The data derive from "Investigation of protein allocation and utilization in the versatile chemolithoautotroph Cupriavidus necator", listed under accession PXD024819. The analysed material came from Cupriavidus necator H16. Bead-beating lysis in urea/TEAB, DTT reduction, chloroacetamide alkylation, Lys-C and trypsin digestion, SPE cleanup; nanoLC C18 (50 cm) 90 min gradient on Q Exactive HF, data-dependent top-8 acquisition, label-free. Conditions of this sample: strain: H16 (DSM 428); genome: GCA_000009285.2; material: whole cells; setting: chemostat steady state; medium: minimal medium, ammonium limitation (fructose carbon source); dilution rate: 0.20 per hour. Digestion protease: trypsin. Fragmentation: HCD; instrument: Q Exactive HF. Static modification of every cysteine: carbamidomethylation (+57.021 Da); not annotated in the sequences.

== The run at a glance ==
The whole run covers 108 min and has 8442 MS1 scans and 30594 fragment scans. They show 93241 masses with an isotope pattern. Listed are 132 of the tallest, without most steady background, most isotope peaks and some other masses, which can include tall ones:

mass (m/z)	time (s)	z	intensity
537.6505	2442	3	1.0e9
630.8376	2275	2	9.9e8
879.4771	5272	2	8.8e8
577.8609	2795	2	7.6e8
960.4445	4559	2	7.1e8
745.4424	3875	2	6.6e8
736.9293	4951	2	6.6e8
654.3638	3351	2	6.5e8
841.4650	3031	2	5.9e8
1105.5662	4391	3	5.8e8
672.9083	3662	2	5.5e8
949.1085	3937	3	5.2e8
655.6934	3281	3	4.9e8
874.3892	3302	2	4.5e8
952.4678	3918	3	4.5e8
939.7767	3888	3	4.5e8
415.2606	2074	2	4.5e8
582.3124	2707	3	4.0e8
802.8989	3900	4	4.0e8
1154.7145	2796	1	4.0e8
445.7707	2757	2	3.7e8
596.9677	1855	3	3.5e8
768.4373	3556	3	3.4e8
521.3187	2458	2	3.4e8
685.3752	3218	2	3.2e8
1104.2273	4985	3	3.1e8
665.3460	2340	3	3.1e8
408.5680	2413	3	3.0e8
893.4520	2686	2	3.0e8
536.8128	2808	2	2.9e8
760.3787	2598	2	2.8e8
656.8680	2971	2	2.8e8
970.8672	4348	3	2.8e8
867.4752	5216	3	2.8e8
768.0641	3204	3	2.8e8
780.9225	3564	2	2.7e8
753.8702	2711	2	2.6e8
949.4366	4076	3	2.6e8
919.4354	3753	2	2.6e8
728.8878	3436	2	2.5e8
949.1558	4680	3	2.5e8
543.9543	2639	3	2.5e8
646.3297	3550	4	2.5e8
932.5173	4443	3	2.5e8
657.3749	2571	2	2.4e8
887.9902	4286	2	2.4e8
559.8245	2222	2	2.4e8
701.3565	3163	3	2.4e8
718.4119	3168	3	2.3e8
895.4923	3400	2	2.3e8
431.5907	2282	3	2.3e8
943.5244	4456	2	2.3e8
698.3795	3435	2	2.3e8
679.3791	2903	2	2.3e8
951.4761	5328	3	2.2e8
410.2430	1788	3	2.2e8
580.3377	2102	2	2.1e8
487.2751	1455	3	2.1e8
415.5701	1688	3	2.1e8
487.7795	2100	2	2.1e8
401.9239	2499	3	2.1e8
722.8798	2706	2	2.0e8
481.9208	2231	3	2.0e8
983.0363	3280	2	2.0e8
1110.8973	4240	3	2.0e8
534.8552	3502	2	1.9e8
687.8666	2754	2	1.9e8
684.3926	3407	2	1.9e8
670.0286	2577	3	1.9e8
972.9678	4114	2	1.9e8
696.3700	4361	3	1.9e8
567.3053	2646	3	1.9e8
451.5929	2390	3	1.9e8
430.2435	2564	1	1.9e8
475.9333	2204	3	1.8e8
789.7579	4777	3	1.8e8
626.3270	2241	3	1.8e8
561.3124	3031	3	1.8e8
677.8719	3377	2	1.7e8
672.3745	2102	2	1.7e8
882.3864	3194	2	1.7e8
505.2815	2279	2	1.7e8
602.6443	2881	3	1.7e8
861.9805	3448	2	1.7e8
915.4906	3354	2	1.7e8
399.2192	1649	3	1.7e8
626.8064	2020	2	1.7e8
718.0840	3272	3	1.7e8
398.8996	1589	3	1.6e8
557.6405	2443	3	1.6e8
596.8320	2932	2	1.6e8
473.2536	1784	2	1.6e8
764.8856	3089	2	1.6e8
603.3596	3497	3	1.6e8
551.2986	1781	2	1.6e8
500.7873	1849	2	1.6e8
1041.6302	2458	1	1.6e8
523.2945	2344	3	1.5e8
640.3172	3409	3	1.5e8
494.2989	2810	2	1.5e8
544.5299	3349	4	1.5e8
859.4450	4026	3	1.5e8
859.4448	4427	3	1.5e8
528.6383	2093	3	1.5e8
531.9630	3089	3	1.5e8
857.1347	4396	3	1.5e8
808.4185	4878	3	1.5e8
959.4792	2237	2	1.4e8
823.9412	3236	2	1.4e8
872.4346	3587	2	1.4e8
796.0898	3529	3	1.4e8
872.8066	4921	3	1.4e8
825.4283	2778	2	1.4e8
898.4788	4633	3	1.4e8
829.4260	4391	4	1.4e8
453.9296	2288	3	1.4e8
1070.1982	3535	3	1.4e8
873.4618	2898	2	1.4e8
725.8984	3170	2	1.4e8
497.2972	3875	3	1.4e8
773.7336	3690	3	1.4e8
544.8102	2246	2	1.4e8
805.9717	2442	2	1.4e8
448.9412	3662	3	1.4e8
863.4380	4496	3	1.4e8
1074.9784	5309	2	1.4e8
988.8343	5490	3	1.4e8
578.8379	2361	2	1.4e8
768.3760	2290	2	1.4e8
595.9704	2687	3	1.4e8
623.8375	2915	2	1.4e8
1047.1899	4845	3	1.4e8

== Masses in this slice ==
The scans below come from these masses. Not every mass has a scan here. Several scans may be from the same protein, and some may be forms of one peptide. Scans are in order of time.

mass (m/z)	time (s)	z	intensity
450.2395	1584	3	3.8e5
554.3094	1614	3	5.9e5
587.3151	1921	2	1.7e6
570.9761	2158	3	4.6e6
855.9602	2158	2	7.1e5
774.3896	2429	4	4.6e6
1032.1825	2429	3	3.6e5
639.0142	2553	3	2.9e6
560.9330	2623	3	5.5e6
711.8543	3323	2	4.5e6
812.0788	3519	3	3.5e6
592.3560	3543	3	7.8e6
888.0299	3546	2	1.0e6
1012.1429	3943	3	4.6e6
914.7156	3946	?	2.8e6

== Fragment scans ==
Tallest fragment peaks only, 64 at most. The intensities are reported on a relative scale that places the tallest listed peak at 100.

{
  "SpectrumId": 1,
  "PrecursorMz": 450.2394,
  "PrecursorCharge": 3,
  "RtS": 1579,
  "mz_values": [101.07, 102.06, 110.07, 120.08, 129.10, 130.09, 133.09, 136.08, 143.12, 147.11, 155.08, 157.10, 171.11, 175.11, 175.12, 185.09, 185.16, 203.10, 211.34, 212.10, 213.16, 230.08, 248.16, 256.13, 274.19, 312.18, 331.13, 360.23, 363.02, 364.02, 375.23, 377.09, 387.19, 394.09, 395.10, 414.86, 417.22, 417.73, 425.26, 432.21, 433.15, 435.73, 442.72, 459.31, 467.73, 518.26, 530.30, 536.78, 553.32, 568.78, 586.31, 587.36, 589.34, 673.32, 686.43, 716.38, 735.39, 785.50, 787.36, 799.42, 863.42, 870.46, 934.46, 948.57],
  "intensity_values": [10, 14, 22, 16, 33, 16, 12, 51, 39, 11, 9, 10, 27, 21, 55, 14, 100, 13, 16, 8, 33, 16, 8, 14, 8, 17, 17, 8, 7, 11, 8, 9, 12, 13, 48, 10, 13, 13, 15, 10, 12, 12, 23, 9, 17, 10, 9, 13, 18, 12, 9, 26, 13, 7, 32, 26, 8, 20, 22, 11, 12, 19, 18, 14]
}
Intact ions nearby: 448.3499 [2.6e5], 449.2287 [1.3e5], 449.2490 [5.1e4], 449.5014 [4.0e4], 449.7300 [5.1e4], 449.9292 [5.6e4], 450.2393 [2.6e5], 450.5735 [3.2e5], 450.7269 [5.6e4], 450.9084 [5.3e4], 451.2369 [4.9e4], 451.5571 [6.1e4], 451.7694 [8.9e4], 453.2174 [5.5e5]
Peptide: LVTTAM(ox)YQLHR - confident, 99%
Protein: Beta-ketoadipyl-CoA thiolase (pcaF, Q0K4S3)
Fragment annotation:
101.07 → Q immonium
110.07 → H immonium
136.08 → Y immonium
175.12 → y1
185.16 → a2
213.16 → b2
312.18 → y2
425.26 → y3
432.21 → y6(2+)
435.73 → y7-64(2+)
467.73 → y7(2+)
518.26 → y8(2+)
536.78 → y9-64(2+)
553.32 → y4
568.78 → y9(2+)
716.38 → y5
799.42 → y6-64
863.42 → y6
870.46 → y7-64
934.46 → y7

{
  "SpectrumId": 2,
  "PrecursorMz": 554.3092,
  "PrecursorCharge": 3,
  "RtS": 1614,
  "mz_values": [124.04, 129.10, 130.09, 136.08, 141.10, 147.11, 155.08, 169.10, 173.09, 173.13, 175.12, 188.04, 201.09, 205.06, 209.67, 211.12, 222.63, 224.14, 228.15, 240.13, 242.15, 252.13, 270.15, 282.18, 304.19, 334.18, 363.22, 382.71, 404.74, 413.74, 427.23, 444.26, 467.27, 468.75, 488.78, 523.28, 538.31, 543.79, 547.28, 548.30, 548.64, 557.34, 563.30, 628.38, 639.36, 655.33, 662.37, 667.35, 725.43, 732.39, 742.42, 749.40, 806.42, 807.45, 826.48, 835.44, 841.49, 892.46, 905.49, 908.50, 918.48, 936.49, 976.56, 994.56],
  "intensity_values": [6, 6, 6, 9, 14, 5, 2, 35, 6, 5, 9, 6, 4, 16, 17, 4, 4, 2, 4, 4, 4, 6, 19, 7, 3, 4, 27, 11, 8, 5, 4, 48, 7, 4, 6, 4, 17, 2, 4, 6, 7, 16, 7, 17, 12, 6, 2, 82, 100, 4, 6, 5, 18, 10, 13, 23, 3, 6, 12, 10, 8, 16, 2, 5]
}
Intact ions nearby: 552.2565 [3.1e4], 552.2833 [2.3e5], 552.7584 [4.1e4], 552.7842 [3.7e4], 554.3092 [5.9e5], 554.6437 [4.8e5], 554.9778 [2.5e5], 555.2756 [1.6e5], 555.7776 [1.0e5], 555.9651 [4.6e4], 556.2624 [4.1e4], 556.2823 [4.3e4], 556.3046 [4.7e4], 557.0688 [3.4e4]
Peptide: ARPAAAEPATPALPATR - confident, 99%
Protein: SIS domain-containing protein (H16_A1177, Q0KCF3)
Fragment annotation:
141.10 → int. PA-28
155.08 → int. AT-18
169.10 → int. PA
173.09 → int. AT
175.12 → y1
201.09 → int. AE
211.12 → b2-17
222.63 → y4(2+)
228.15 → b2
240.13 → int. PAA
252.13 → int. PAT-18
270.15 → int. PAT
282.18 → int. PAL
334.18 → b7(2+)
363.22 → y7(2+)
382.71 → b8(2+)
404.74 → y8-18(2+)
413.74 → y8(2+)
427.23 → y4-17
444.26 → y4
467.27 → b5
468.75 → b10(2+)
488.78 → y10-18(2+)
538.31 → b6
543.79 → b12-18(2+)
548.30 → precursor-18(3+)
548.64 → precursor-18(3+) 13C
557.34 → y5
628.38 → y6
639.36 → a7
667.35 → b7
725.43 → y7
807.45 → a9
826.48 → y8
835.44 → b9
908.50 → a10
918.48 → b10-18
936.49 → b10
976.56 → y10-18
994.56 → y10
Probably co-isolated: GM(ox)VGSVLM(ox)QR, 2+, precursor 555.28. Ions: b2 205.06, y4 563.30, y5 662.37, y6 749.40, y7 806.42, y8 905.49

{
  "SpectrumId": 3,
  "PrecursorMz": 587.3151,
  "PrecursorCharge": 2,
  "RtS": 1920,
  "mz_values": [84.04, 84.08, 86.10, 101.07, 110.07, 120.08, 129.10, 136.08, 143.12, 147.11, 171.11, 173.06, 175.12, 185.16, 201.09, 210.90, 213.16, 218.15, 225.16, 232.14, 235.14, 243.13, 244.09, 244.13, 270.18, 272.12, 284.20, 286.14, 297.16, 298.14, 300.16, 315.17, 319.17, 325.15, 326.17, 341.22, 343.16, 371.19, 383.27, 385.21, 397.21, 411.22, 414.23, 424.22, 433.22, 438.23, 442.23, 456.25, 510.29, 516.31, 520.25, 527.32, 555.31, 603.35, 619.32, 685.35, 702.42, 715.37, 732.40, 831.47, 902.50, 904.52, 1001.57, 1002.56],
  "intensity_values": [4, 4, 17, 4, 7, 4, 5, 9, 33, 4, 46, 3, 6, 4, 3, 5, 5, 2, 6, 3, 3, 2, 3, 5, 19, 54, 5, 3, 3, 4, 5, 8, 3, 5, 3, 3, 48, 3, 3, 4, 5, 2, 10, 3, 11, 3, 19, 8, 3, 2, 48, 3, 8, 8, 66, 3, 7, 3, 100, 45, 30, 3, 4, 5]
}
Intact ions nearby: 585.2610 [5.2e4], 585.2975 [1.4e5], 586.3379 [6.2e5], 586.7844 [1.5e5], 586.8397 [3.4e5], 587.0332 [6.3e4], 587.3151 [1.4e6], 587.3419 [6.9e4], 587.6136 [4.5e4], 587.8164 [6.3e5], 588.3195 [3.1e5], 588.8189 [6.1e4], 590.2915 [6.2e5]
Peptide: GDVAVLVSNSGR - confident, 99%
Protein: SIS domain-containing protein (H16_A1177, Q0KCF3)
Fragment annotation:
86.10 → L/I immonium
143.12 → int. VA-28
171.11 → int. VA
173.06 → b2
175.12 → y1
185.16 → int. VL-28
213.16 → int. VL
232.14 → y2
244.13 → a3
270.18 → int. VAV
272.12 → b3
284.20 → int. AVL
286.14 → int. DVA
315.17 → a4
319.17 → y3
325.15 → b4-18
343.16 → b4
383.27 → int. VAVL
385.21 → int. DVAV
414.23 → a5
424.22 → b5-18
433.22 → y4
442.23 → b5
520.25 → y5
527.32 → a6
555.31 → b6
619.32 → y6
715.37 → y7-17
732.40 → y7
831.47 → y8
902.50 → y9
1001.57 → y10
1002.56 → y10 13C

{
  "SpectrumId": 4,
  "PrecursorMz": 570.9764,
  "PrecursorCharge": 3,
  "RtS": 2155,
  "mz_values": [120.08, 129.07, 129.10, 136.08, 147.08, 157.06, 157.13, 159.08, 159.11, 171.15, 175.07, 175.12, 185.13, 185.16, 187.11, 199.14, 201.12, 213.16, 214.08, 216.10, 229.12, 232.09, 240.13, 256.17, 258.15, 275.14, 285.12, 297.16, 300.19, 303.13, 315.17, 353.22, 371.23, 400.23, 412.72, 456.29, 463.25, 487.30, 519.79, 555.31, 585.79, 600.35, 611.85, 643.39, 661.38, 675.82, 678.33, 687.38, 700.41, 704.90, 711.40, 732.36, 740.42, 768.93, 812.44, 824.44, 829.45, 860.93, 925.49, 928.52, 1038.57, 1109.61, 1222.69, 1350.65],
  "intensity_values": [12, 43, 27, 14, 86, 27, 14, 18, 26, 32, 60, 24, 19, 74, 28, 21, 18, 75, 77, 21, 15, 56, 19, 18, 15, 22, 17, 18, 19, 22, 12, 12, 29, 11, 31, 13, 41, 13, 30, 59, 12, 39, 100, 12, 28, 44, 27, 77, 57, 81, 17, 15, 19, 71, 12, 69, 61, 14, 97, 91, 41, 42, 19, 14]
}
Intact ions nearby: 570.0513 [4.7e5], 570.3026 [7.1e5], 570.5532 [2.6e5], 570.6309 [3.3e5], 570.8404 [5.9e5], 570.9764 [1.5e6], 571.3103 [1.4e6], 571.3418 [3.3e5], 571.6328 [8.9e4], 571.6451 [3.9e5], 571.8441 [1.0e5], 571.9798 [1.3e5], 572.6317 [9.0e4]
Peptide: SSGASVLAITHSGSPLAR - confident, 99%
Protein: SIS domain-containing protein (H16_A1177, Q0KCF3)
Fragment annotation:
129.07 → int. GA
147.08 → a2
157.06 → b2-18
157.13 → int. LA-28
159.08 → int. AS
159.11 → int. SV-28
175.07 → b2
175.12 → y1
185.13 → int. LA
187.11 → int. SV
214.08 → b3-18
216.10 → int. SGA
232.09 → b3
240.13 → int. ASV-18
258.15 → int. ASV
275.14 → a4
285.12 → b4-18
300.19 → int. SVL
303.13 → b4
315.17 → int. GASV
371.23 → int. ASVL
412.72 → y8(2+)
456.29 → y4
463.25 → y9(2+)
519.79 → y10(2+)
555.31 → y11(2+)
600.35 → y6
611.85 → y12(2+)
661.38 → y13(2+)
687.38 → y7
704.90 → y14(2+)
740.42 → y15(2+)
768.93 → y16(2+)
812.44 → y17(2+)
824.44 → y8
925.49 → y9
1038.57 → y10
1109.61 → y11
1222.69 → y12
Probably co-isolated: IVVEGGVAAGIR, 2+, precursor 570.84. Ions: b2 213.16, y5 487.30, y7 643.39, y8 700.41, y9 829.45, y10 928.52

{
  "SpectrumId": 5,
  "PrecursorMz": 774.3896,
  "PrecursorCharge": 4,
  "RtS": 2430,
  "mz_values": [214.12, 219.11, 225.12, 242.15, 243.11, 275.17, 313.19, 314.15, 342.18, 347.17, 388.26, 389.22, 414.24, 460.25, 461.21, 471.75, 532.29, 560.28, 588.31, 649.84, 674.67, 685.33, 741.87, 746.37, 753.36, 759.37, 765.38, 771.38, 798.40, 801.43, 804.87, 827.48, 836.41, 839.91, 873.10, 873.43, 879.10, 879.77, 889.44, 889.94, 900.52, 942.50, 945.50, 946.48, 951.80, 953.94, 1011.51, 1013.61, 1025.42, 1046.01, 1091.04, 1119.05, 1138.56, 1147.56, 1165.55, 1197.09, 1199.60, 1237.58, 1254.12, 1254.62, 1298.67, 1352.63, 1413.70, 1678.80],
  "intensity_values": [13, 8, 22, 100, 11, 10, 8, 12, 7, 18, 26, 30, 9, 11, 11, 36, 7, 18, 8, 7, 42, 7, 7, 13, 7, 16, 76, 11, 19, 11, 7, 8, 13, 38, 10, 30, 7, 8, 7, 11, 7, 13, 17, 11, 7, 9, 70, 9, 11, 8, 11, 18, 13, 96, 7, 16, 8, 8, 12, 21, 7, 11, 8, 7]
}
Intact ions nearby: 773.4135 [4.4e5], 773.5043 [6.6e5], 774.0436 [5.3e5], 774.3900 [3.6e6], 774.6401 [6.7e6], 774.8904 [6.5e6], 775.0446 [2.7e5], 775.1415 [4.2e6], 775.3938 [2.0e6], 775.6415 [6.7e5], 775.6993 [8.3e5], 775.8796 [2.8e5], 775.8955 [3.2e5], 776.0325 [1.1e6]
Peptide: LQFAQNVGGGTPFVHQDVAADDRPADIAGK - confident, 99%
Protein: SIS domain-containing protein (H16_A1177, Q0KCF3)
Fragment annotation:
214.12 → int. NV
219.11 → int. FA
225.12 → b2-17
242.15 → b2
243.11 → int. QN
275.17 → y3
314.15 → int. AQN
342.18 → int. QNV
347.17 → int. QFA
388.26 → y4
389.22 → b3
414.24 → y8(2+)
460.25 → b4
461.21 → int. FAQN
471.75 → y9(2+)
560.28 → y16(3+)
588.31 → b5
649.84 → y13(2+)
674.67 → y19(3+)
685.33 → b6-17
746.37 → y22(3+)
765.38 → y23(3+)
771.38 → y15(2+)
798.40 → y24(3+)
801.43 → b7
827.48 → y8
836.41 → y25(3+)
839.91 → y16(2+)
879.10 → y26(3+)
889.44 → y17(2+)
889.94 → y17(2+) 13C
942.50 → y9
951.80 → y28(3+)
1011.51 → y19(2+)
1119.05 → y22(2+)
1138.56 → y23-18(2+)
1147.56 → y23(2+)
1197.09 → y24(2+)
1199.60 → y12
1254.12 → y25(2+)
1254.62 → y25(2+) 13C
1298.67 → y13
1413.70 → y14
1678.80 → y16

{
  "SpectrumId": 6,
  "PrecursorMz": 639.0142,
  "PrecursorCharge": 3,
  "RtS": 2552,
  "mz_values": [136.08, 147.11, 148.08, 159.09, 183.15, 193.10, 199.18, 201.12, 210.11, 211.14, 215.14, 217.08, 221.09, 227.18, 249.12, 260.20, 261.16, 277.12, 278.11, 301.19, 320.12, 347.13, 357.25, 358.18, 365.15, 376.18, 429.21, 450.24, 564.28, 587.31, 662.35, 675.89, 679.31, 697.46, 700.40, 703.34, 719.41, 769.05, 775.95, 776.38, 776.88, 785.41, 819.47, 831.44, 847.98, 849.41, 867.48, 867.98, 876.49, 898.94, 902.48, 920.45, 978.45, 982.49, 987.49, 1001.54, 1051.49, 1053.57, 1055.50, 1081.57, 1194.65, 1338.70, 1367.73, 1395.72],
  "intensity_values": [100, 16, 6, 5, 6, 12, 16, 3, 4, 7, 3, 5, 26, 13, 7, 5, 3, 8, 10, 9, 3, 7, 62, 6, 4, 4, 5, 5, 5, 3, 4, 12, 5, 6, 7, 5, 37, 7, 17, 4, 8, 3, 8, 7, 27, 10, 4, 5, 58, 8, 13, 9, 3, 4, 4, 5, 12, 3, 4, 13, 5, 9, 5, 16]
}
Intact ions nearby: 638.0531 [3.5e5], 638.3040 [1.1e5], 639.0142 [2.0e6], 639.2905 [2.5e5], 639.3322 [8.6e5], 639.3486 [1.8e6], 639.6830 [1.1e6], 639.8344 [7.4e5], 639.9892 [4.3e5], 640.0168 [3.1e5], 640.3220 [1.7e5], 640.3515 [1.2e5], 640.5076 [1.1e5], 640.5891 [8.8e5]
Peptide: YGGSLSAVRPDDLGAVPLK - confident, 99%
Protein: Beta-ketoadipyl-CoA thiolase (pcaF, Q0K4S3)
Fragment annotation:
136.08 → Y immonium
147.11 → y1
183.15 → int. PL-28
193.10 → a2
201.12 → int. SL
211.14 → int. PL
221.09 → b2
260.20 → y2
278.11 → b3
347.13 → b4-18
357.25 → y3
365.15 → b4
675.89 → y13(2+)
697.46 → y7
719.41 → y14(2+)
775.95 → y15(2+)
819.47 → y16(2+)
847.98 → y17(2+)
867.48 → y18-18(2+)
867.98 → y18-18(2+) 13C
876.49 → y18(2+)
Probably co-isolated: EFVAMLQASPGK, 2+, precursor 639.33. Ions: b2 277.12, y3 301.19, b3 376.18, y6 587.31, y7 700.40, y8 831.44, y9 902.48, y10 1001.54

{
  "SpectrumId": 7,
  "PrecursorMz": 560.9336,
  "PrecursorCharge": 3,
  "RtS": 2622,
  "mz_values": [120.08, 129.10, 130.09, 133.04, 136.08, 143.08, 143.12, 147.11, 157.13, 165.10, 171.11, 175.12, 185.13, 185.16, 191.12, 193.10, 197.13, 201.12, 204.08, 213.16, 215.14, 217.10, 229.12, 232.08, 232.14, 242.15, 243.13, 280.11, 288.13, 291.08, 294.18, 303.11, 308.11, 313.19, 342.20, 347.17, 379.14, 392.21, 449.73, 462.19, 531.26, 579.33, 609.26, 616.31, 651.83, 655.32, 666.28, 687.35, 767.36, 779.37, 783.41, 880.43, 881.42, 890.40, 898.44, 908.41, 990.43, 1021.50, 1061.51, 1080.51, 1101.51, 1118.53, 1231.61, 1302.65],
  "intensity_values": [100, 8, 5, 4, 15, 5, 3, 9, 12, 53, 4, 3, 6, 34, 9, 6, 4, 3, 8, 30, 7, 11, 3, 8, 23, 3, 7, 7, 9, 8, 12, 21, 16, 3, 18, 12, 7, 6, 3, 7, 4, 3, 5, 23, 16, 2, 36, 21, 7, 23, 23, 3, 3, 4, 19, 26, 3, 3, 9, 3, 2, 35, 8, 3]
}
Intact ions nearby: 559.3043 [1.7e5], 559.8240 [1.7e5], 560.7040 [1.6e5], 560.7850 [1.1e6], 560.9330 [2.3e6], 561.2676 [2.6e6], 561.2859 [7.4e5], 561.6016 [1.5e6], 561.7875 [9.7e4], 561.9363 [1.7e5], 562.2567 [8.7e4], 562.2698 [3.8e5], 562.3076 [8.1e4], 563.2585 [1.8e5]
Peptide: FCAALGYDGFREFK - confident, 99%
Protein: SIS domain-containing protein (H16_A1177, Q0KCF3)
Fragment annotation:
120.08 → F immonium
129.10 → y1-18
130.09 → y1-17
133.04 → C(cam) immonium
136.08 → Y immonium
143.08 → int. AA
143.12 → int. LG-28
147.11 → y1
157.13 → int. AL-28
171.11 → int. LG
185.13 → int. AL
204.08 → int. CA-28
232.08 → int. CA
242.15 → int. ALG
280.11 → a2
294.18 → y2
303.11 → int. CAA
308.11 → b2
313.19 → int. AALG
379.14 → b3
392.21 → y6(2+)
449.73 → y7(2+)
531.26 → y8(2+)
579.33 → y4
616.31 → y10(2+)
651.83 → y11(2+)
687.35 → y12(2+)
767.36 → y13(2+)
783.41 → y6
880.43 → y7-18
881.42 → y7-17
898.44 → y7
1061.51 → y8
1118.53 → y9
1231.61 → y10
1302.65 → y11

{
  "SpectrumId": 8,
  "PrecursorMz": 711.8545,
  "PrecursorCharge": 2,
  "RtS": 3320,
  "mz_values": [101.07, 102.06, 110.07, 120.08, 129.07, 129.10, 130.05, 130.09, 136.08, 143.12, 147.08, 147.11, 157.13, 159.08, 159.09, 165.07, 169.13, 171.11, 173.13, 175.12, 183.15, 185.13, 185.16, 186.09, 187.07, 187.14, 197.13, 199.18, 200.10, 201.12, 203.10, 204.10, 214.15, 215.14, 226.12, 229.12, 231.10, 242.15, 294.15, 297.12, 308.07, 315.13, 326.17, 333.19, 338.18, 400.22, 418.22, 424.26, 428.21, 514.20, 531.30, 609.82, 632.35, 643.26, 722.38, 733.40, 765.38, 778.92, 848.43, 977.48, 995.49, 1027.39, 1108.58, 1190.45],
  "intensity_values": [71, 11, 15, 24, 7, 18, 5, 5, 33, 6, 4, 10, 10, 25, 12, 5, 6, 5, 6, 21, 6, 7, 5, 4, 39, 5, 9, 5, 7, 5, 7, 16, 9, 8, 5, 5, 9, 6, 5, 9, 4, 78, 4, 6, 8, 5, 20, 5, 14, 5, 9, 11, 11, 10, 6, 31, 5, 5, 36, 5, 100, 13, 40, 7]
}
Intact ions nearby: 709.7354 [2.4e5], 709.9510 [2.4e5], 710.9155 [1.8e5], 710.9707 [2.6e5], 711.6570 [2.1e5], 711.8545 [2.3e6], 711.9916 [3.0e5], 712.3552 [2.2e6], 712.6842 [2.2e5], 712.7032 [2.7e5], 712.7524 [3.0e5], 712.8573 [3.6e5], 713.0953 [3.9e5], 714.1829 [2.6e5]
Peptide: DAQIFDTTIGWR - confident, 99%
Protein: Beta-ketoadipyl-CoA thiolase (pcaF, Q0K4S3)
Fragment annotation:
101.07 → Q immonium
120.08 → F immonium
143.12 → int. IG-28
159.08 → a2
159.09 → W immonium
171.11 → int. IG
175.12 → y1
187.07 → b2
187.14 → int. TI-28
197.13 → int. TI-18
200.10 → int. AQ
203.10 → int. TT
214.15 → int. QI-28
215.14 → int. TI
242.15 → int. QI
297.12 → b3-18
315.13 → b3
400.22 → a4
418.22 → y3
428.21 → b4
531.30 → y4
609.82 → y10-18(2+)
632.35 → y5
733.40 → y6
848.43 → y7
977.48 → y8-18
995.49 → y8
1108.58 → y9

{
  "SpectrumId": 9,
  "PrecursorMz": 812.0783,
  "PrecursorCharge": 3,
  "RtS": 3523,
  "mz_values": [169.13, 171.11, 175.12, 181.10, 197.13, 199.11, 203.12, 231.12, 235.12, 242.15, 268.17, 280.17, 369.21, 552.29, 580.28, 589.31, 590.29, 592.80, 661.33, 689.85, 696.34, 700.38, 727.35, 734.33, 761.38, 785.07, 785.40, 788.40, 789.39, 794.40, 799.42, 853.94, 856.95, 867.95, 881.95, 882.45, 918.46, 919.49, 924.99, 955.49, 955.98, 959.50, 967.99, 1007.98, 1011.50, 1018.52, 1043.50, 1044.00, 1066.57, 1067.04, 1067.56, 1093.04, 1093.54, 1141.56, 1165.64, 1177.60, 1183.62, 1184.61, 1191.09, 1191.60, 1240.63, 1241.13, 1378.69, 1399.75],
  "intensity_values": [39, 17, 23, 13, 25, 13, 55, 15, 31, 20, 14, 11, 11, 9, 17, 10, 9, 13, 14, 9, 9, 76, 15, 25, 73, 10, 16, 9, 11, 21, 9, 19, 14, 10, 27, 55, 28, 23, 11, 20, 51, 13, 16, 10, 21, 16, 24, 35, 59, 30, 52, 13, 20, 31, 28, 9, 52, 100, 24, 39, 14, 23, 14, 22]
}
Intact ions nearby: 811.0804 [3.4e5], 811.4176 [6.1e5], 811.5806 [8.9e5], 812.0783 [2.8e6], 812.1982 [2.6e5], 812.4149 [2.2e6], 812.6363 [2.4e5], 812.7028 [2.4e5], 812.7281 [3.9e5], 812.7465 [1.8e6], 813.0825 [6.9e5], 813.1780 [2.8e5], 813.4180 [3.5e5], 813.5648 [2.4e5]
Peptide: LGMPTVAYSDPHVFSMSAALLAR - probable, 90%
Protein: SIS domain-containing protein (H16_A1177, Q0KCF3)
Fragment annotation:
171.11 → b2
175.12 → y1
369.21 → int. PTVA
700.38 → y13(2+)
918.46 → y17(2+)
967.99 → y18(2+)
1018.52 → y19(2+)
1066.57 → y10
1067.04 → y20(2+)
1165.64 → y11
1399.75 → y13

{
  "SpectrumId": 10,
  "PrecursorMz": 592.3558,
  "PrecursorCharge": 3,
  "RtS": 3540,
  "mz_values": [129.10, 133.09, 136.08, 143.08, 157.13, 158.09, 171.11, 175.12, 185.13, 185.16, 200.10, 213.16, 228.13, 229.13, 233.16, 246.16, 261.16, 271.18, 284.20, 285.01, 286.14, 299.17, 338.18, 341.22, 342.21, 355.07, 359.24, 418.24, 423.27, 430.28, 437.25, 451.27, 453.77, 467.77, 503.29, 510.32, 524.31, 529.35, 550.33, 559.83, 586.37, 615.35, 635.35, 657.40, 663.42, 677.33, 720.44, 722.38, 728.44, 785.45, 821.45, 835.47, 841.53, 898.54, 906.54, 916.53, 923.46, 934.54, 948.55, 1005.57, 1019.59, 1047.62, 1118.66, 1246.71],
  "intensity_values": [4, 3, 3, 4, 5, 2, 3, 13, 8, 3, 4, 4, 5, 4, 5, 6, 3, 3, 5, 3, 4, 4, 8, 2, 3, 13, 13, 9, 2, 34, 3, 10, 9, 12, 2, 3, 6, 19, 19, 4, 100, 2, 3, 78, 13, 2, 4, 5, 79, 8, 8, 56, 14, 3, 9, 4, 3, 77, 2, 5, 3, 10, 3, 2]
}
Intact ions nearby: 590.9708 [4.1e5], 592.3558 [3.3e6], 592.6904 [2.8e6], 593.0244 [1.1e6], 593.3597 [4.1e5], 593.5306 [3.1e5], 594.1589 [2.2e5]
Peptide: ISHLVLGDVLAAGVALAR - confident, 99%
Protein: SIS domain-containing protein (H16_A1177, Q0KCF3)
Fragment annotation:
143.08 → int. AA
157.13 → int. LA-28
158.09 → y1-17
171.11 → int. LG
175.12 → y1
185.13 → int. LA
185.16 → int. LV-28
200.10 → int. AAG
213.16 → int. LV
228.13 → int. AGV
229.13 → y2-17
246.16 → y2
284.20 → int. VLA
286.14 → int. LGD
299.17 → int. AAGV
338.18 → b3
341.22 → int. GVAL
342.21 → y3-17
359.24 → y3
418.24 → b8(2+)
423.27 → a4
430.28 → y4
437.25 → int. SHLV
451.27 → b4
467.77 → b9(2+)
524.31 → b10(2+)
529.35 → y5
550.33 → b5
559.83 → b11(2+)
586.37 → y6
657.40 → y7
663.42 → b6
720.44 → b7
728.44 → y8
835.47 → b8
841.53 → y9
906.54 → a9
916.53 → b9-18
934.54 → b9
1047.62 → b10
1118.66 → b11
1246.71 → b13

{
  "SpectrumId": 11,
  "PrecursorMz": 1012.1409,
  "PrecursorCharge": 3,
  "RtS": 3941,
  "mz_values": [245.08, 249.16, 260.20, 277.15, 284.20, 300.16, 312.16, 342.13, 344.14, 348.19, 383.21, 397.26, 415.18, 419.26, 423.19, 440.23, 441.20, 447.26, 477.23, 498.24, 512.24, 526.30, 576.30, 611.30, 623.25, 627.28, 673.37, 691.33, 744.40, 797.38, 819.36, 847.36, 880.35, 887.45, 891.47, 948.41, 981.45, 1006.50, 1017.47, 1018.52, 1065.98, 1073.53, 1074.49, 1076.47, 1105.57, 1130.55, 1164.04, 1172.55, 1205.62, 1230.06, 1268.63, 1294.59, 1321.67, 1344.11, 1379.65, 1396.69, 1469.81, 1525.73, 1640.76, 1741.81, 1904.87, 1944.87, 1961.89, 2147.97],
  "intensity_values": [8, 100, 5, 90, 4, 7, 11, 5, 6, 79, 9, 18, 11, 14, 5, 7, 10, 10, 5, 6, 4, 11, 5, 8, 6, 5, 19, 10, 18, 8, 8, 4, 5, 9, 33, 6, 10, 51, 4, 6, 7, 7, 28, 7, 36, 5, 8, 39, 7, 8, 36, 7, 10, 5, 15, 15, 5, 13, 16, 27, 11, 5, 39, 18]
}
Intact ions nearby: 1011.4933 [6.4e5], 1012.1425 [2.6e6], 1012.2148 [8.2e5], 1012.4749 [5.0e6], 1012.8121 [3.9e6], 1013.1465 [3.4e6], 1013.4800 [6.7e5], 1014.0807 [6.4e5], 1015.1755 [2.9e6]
Peptide: YLAVEDPVWGYTDEQYVDFAFEHLK - confident, 99%
Protein: NAD(P)/FAD-dependent oxidoreductase (H16_A2891, Q0K7Q4)
Fragment annotation:
245.08 → int. ED
249.16 → a2
260.20 → y2
277.15 → b2
284.20 → int. LAV
300.16 → int. AVE
312.16 → int. DPV
342.13 → int. EDP
344.14 → int. VED
348.19 → b3
383.21 → int. PVW
397.26 → y3
415.18 → int. AVED
419.26 → a4
440.23 → int. PVWG
441.20 → int. VEDP
447.26 → b4
498.24 → int. DPVW
526.30 → y4
576.30 → b5
673.37 → y5
691.33 → b6
744.40 → y6
887.45 → b8
891.47 → y7
981.45 → y16(2+)
1006.50 → y8
1065.98 → y17-17(2+)
1073.53 → b9
1074.49 → y17(2+)
1105.57 → y9
1130.55 → b10
1164.04 → y19-17(2+)
1172.55 → y19(2+)
1230.06 → y20(2+)
1268.63 → y10
1294.59 → y21(2+)
1344.11 → y22(2+)
1379.65 → y23(2+)
1396.69 → y11
1525.73 → y12
1640.76 → y13
1741.81 → y14
1904.87 → y15
1944.87 → y16-17
1961.89 → y16
2147.97 → y17

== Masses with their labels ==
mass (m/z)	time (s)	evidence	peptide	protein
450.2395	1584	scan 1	LVTTAM(ox)YQLHR	pcaF
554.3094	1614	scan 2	ARPAAAEPATPALPATR	SIS domain-containing protein (Q0KCF3)
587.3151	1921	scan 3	GDVAVLVSNSGR	SIS domain-containing protein (Q0KCF3)
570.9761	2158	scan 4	SSGASVLAITHSGSPLAR	SIS domain-containing protein (Q0KCF3)
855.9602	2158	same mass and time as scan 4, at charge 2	SSGASVLAITHSGSPLAR	SIS domain-containing protein (Q0KCF3)
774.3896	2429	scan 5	LQFAQNVGGGTPFVHQDVAADDRPADIAGK	SIS domain-containing protein (Q0KCF3)
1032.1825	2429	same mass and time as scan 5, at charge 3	LQFAQNVGGGTPFVHQDVAADDRPADIAGK	SIS domain-containing protein (Q0KCF3)
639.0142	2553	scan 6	YGGSLSAVRPDDLGAVPLK	pcaF
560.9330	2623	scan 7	FCAALGYDGFREFK	SIS domain-containing protein (Q0KCF3)
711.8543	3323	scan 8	DAQIFDTTIGWR	pcaF
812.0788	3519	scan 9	LGMPTVAYSDPHVFSMSAALLAR	SIS domain-containing protein (Q0KCF3)
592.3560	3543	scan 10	ISHLVLGDVLAAGVALAR	SIS domain-containing protein (Q0KCF3)
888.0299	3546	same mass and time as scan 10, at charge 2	ISHLVLGDVLAAGVALAR	SIS domain-containing protein (Q0KCF3)
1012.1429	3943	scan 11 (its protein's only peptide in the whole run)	YLAVEDPVWGYTDEQYVDFAFEHLK	NAD(P)/FAD-dependent oxidoreductase (Q0K7Q4) (rests on one peptide)
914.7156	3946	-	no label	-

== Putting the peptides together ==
- Scans 1, 6 and 8: 3 peptides of Beta-ketoadipyl-CoA thiolase (pcaF, Q0K4S3). These scans cover residues 17-35, 137-148 and 365-375 of its 400 residues.
- Scans 2, 3, 4, 5, 7, 9 and 10: 7 peptides of SIS domain-containing protein (H16_A1177, Q0KCF3). These scans cover residues 52-95, 151-185, 198-215, 239-256 and 292-308 of its 315 residues.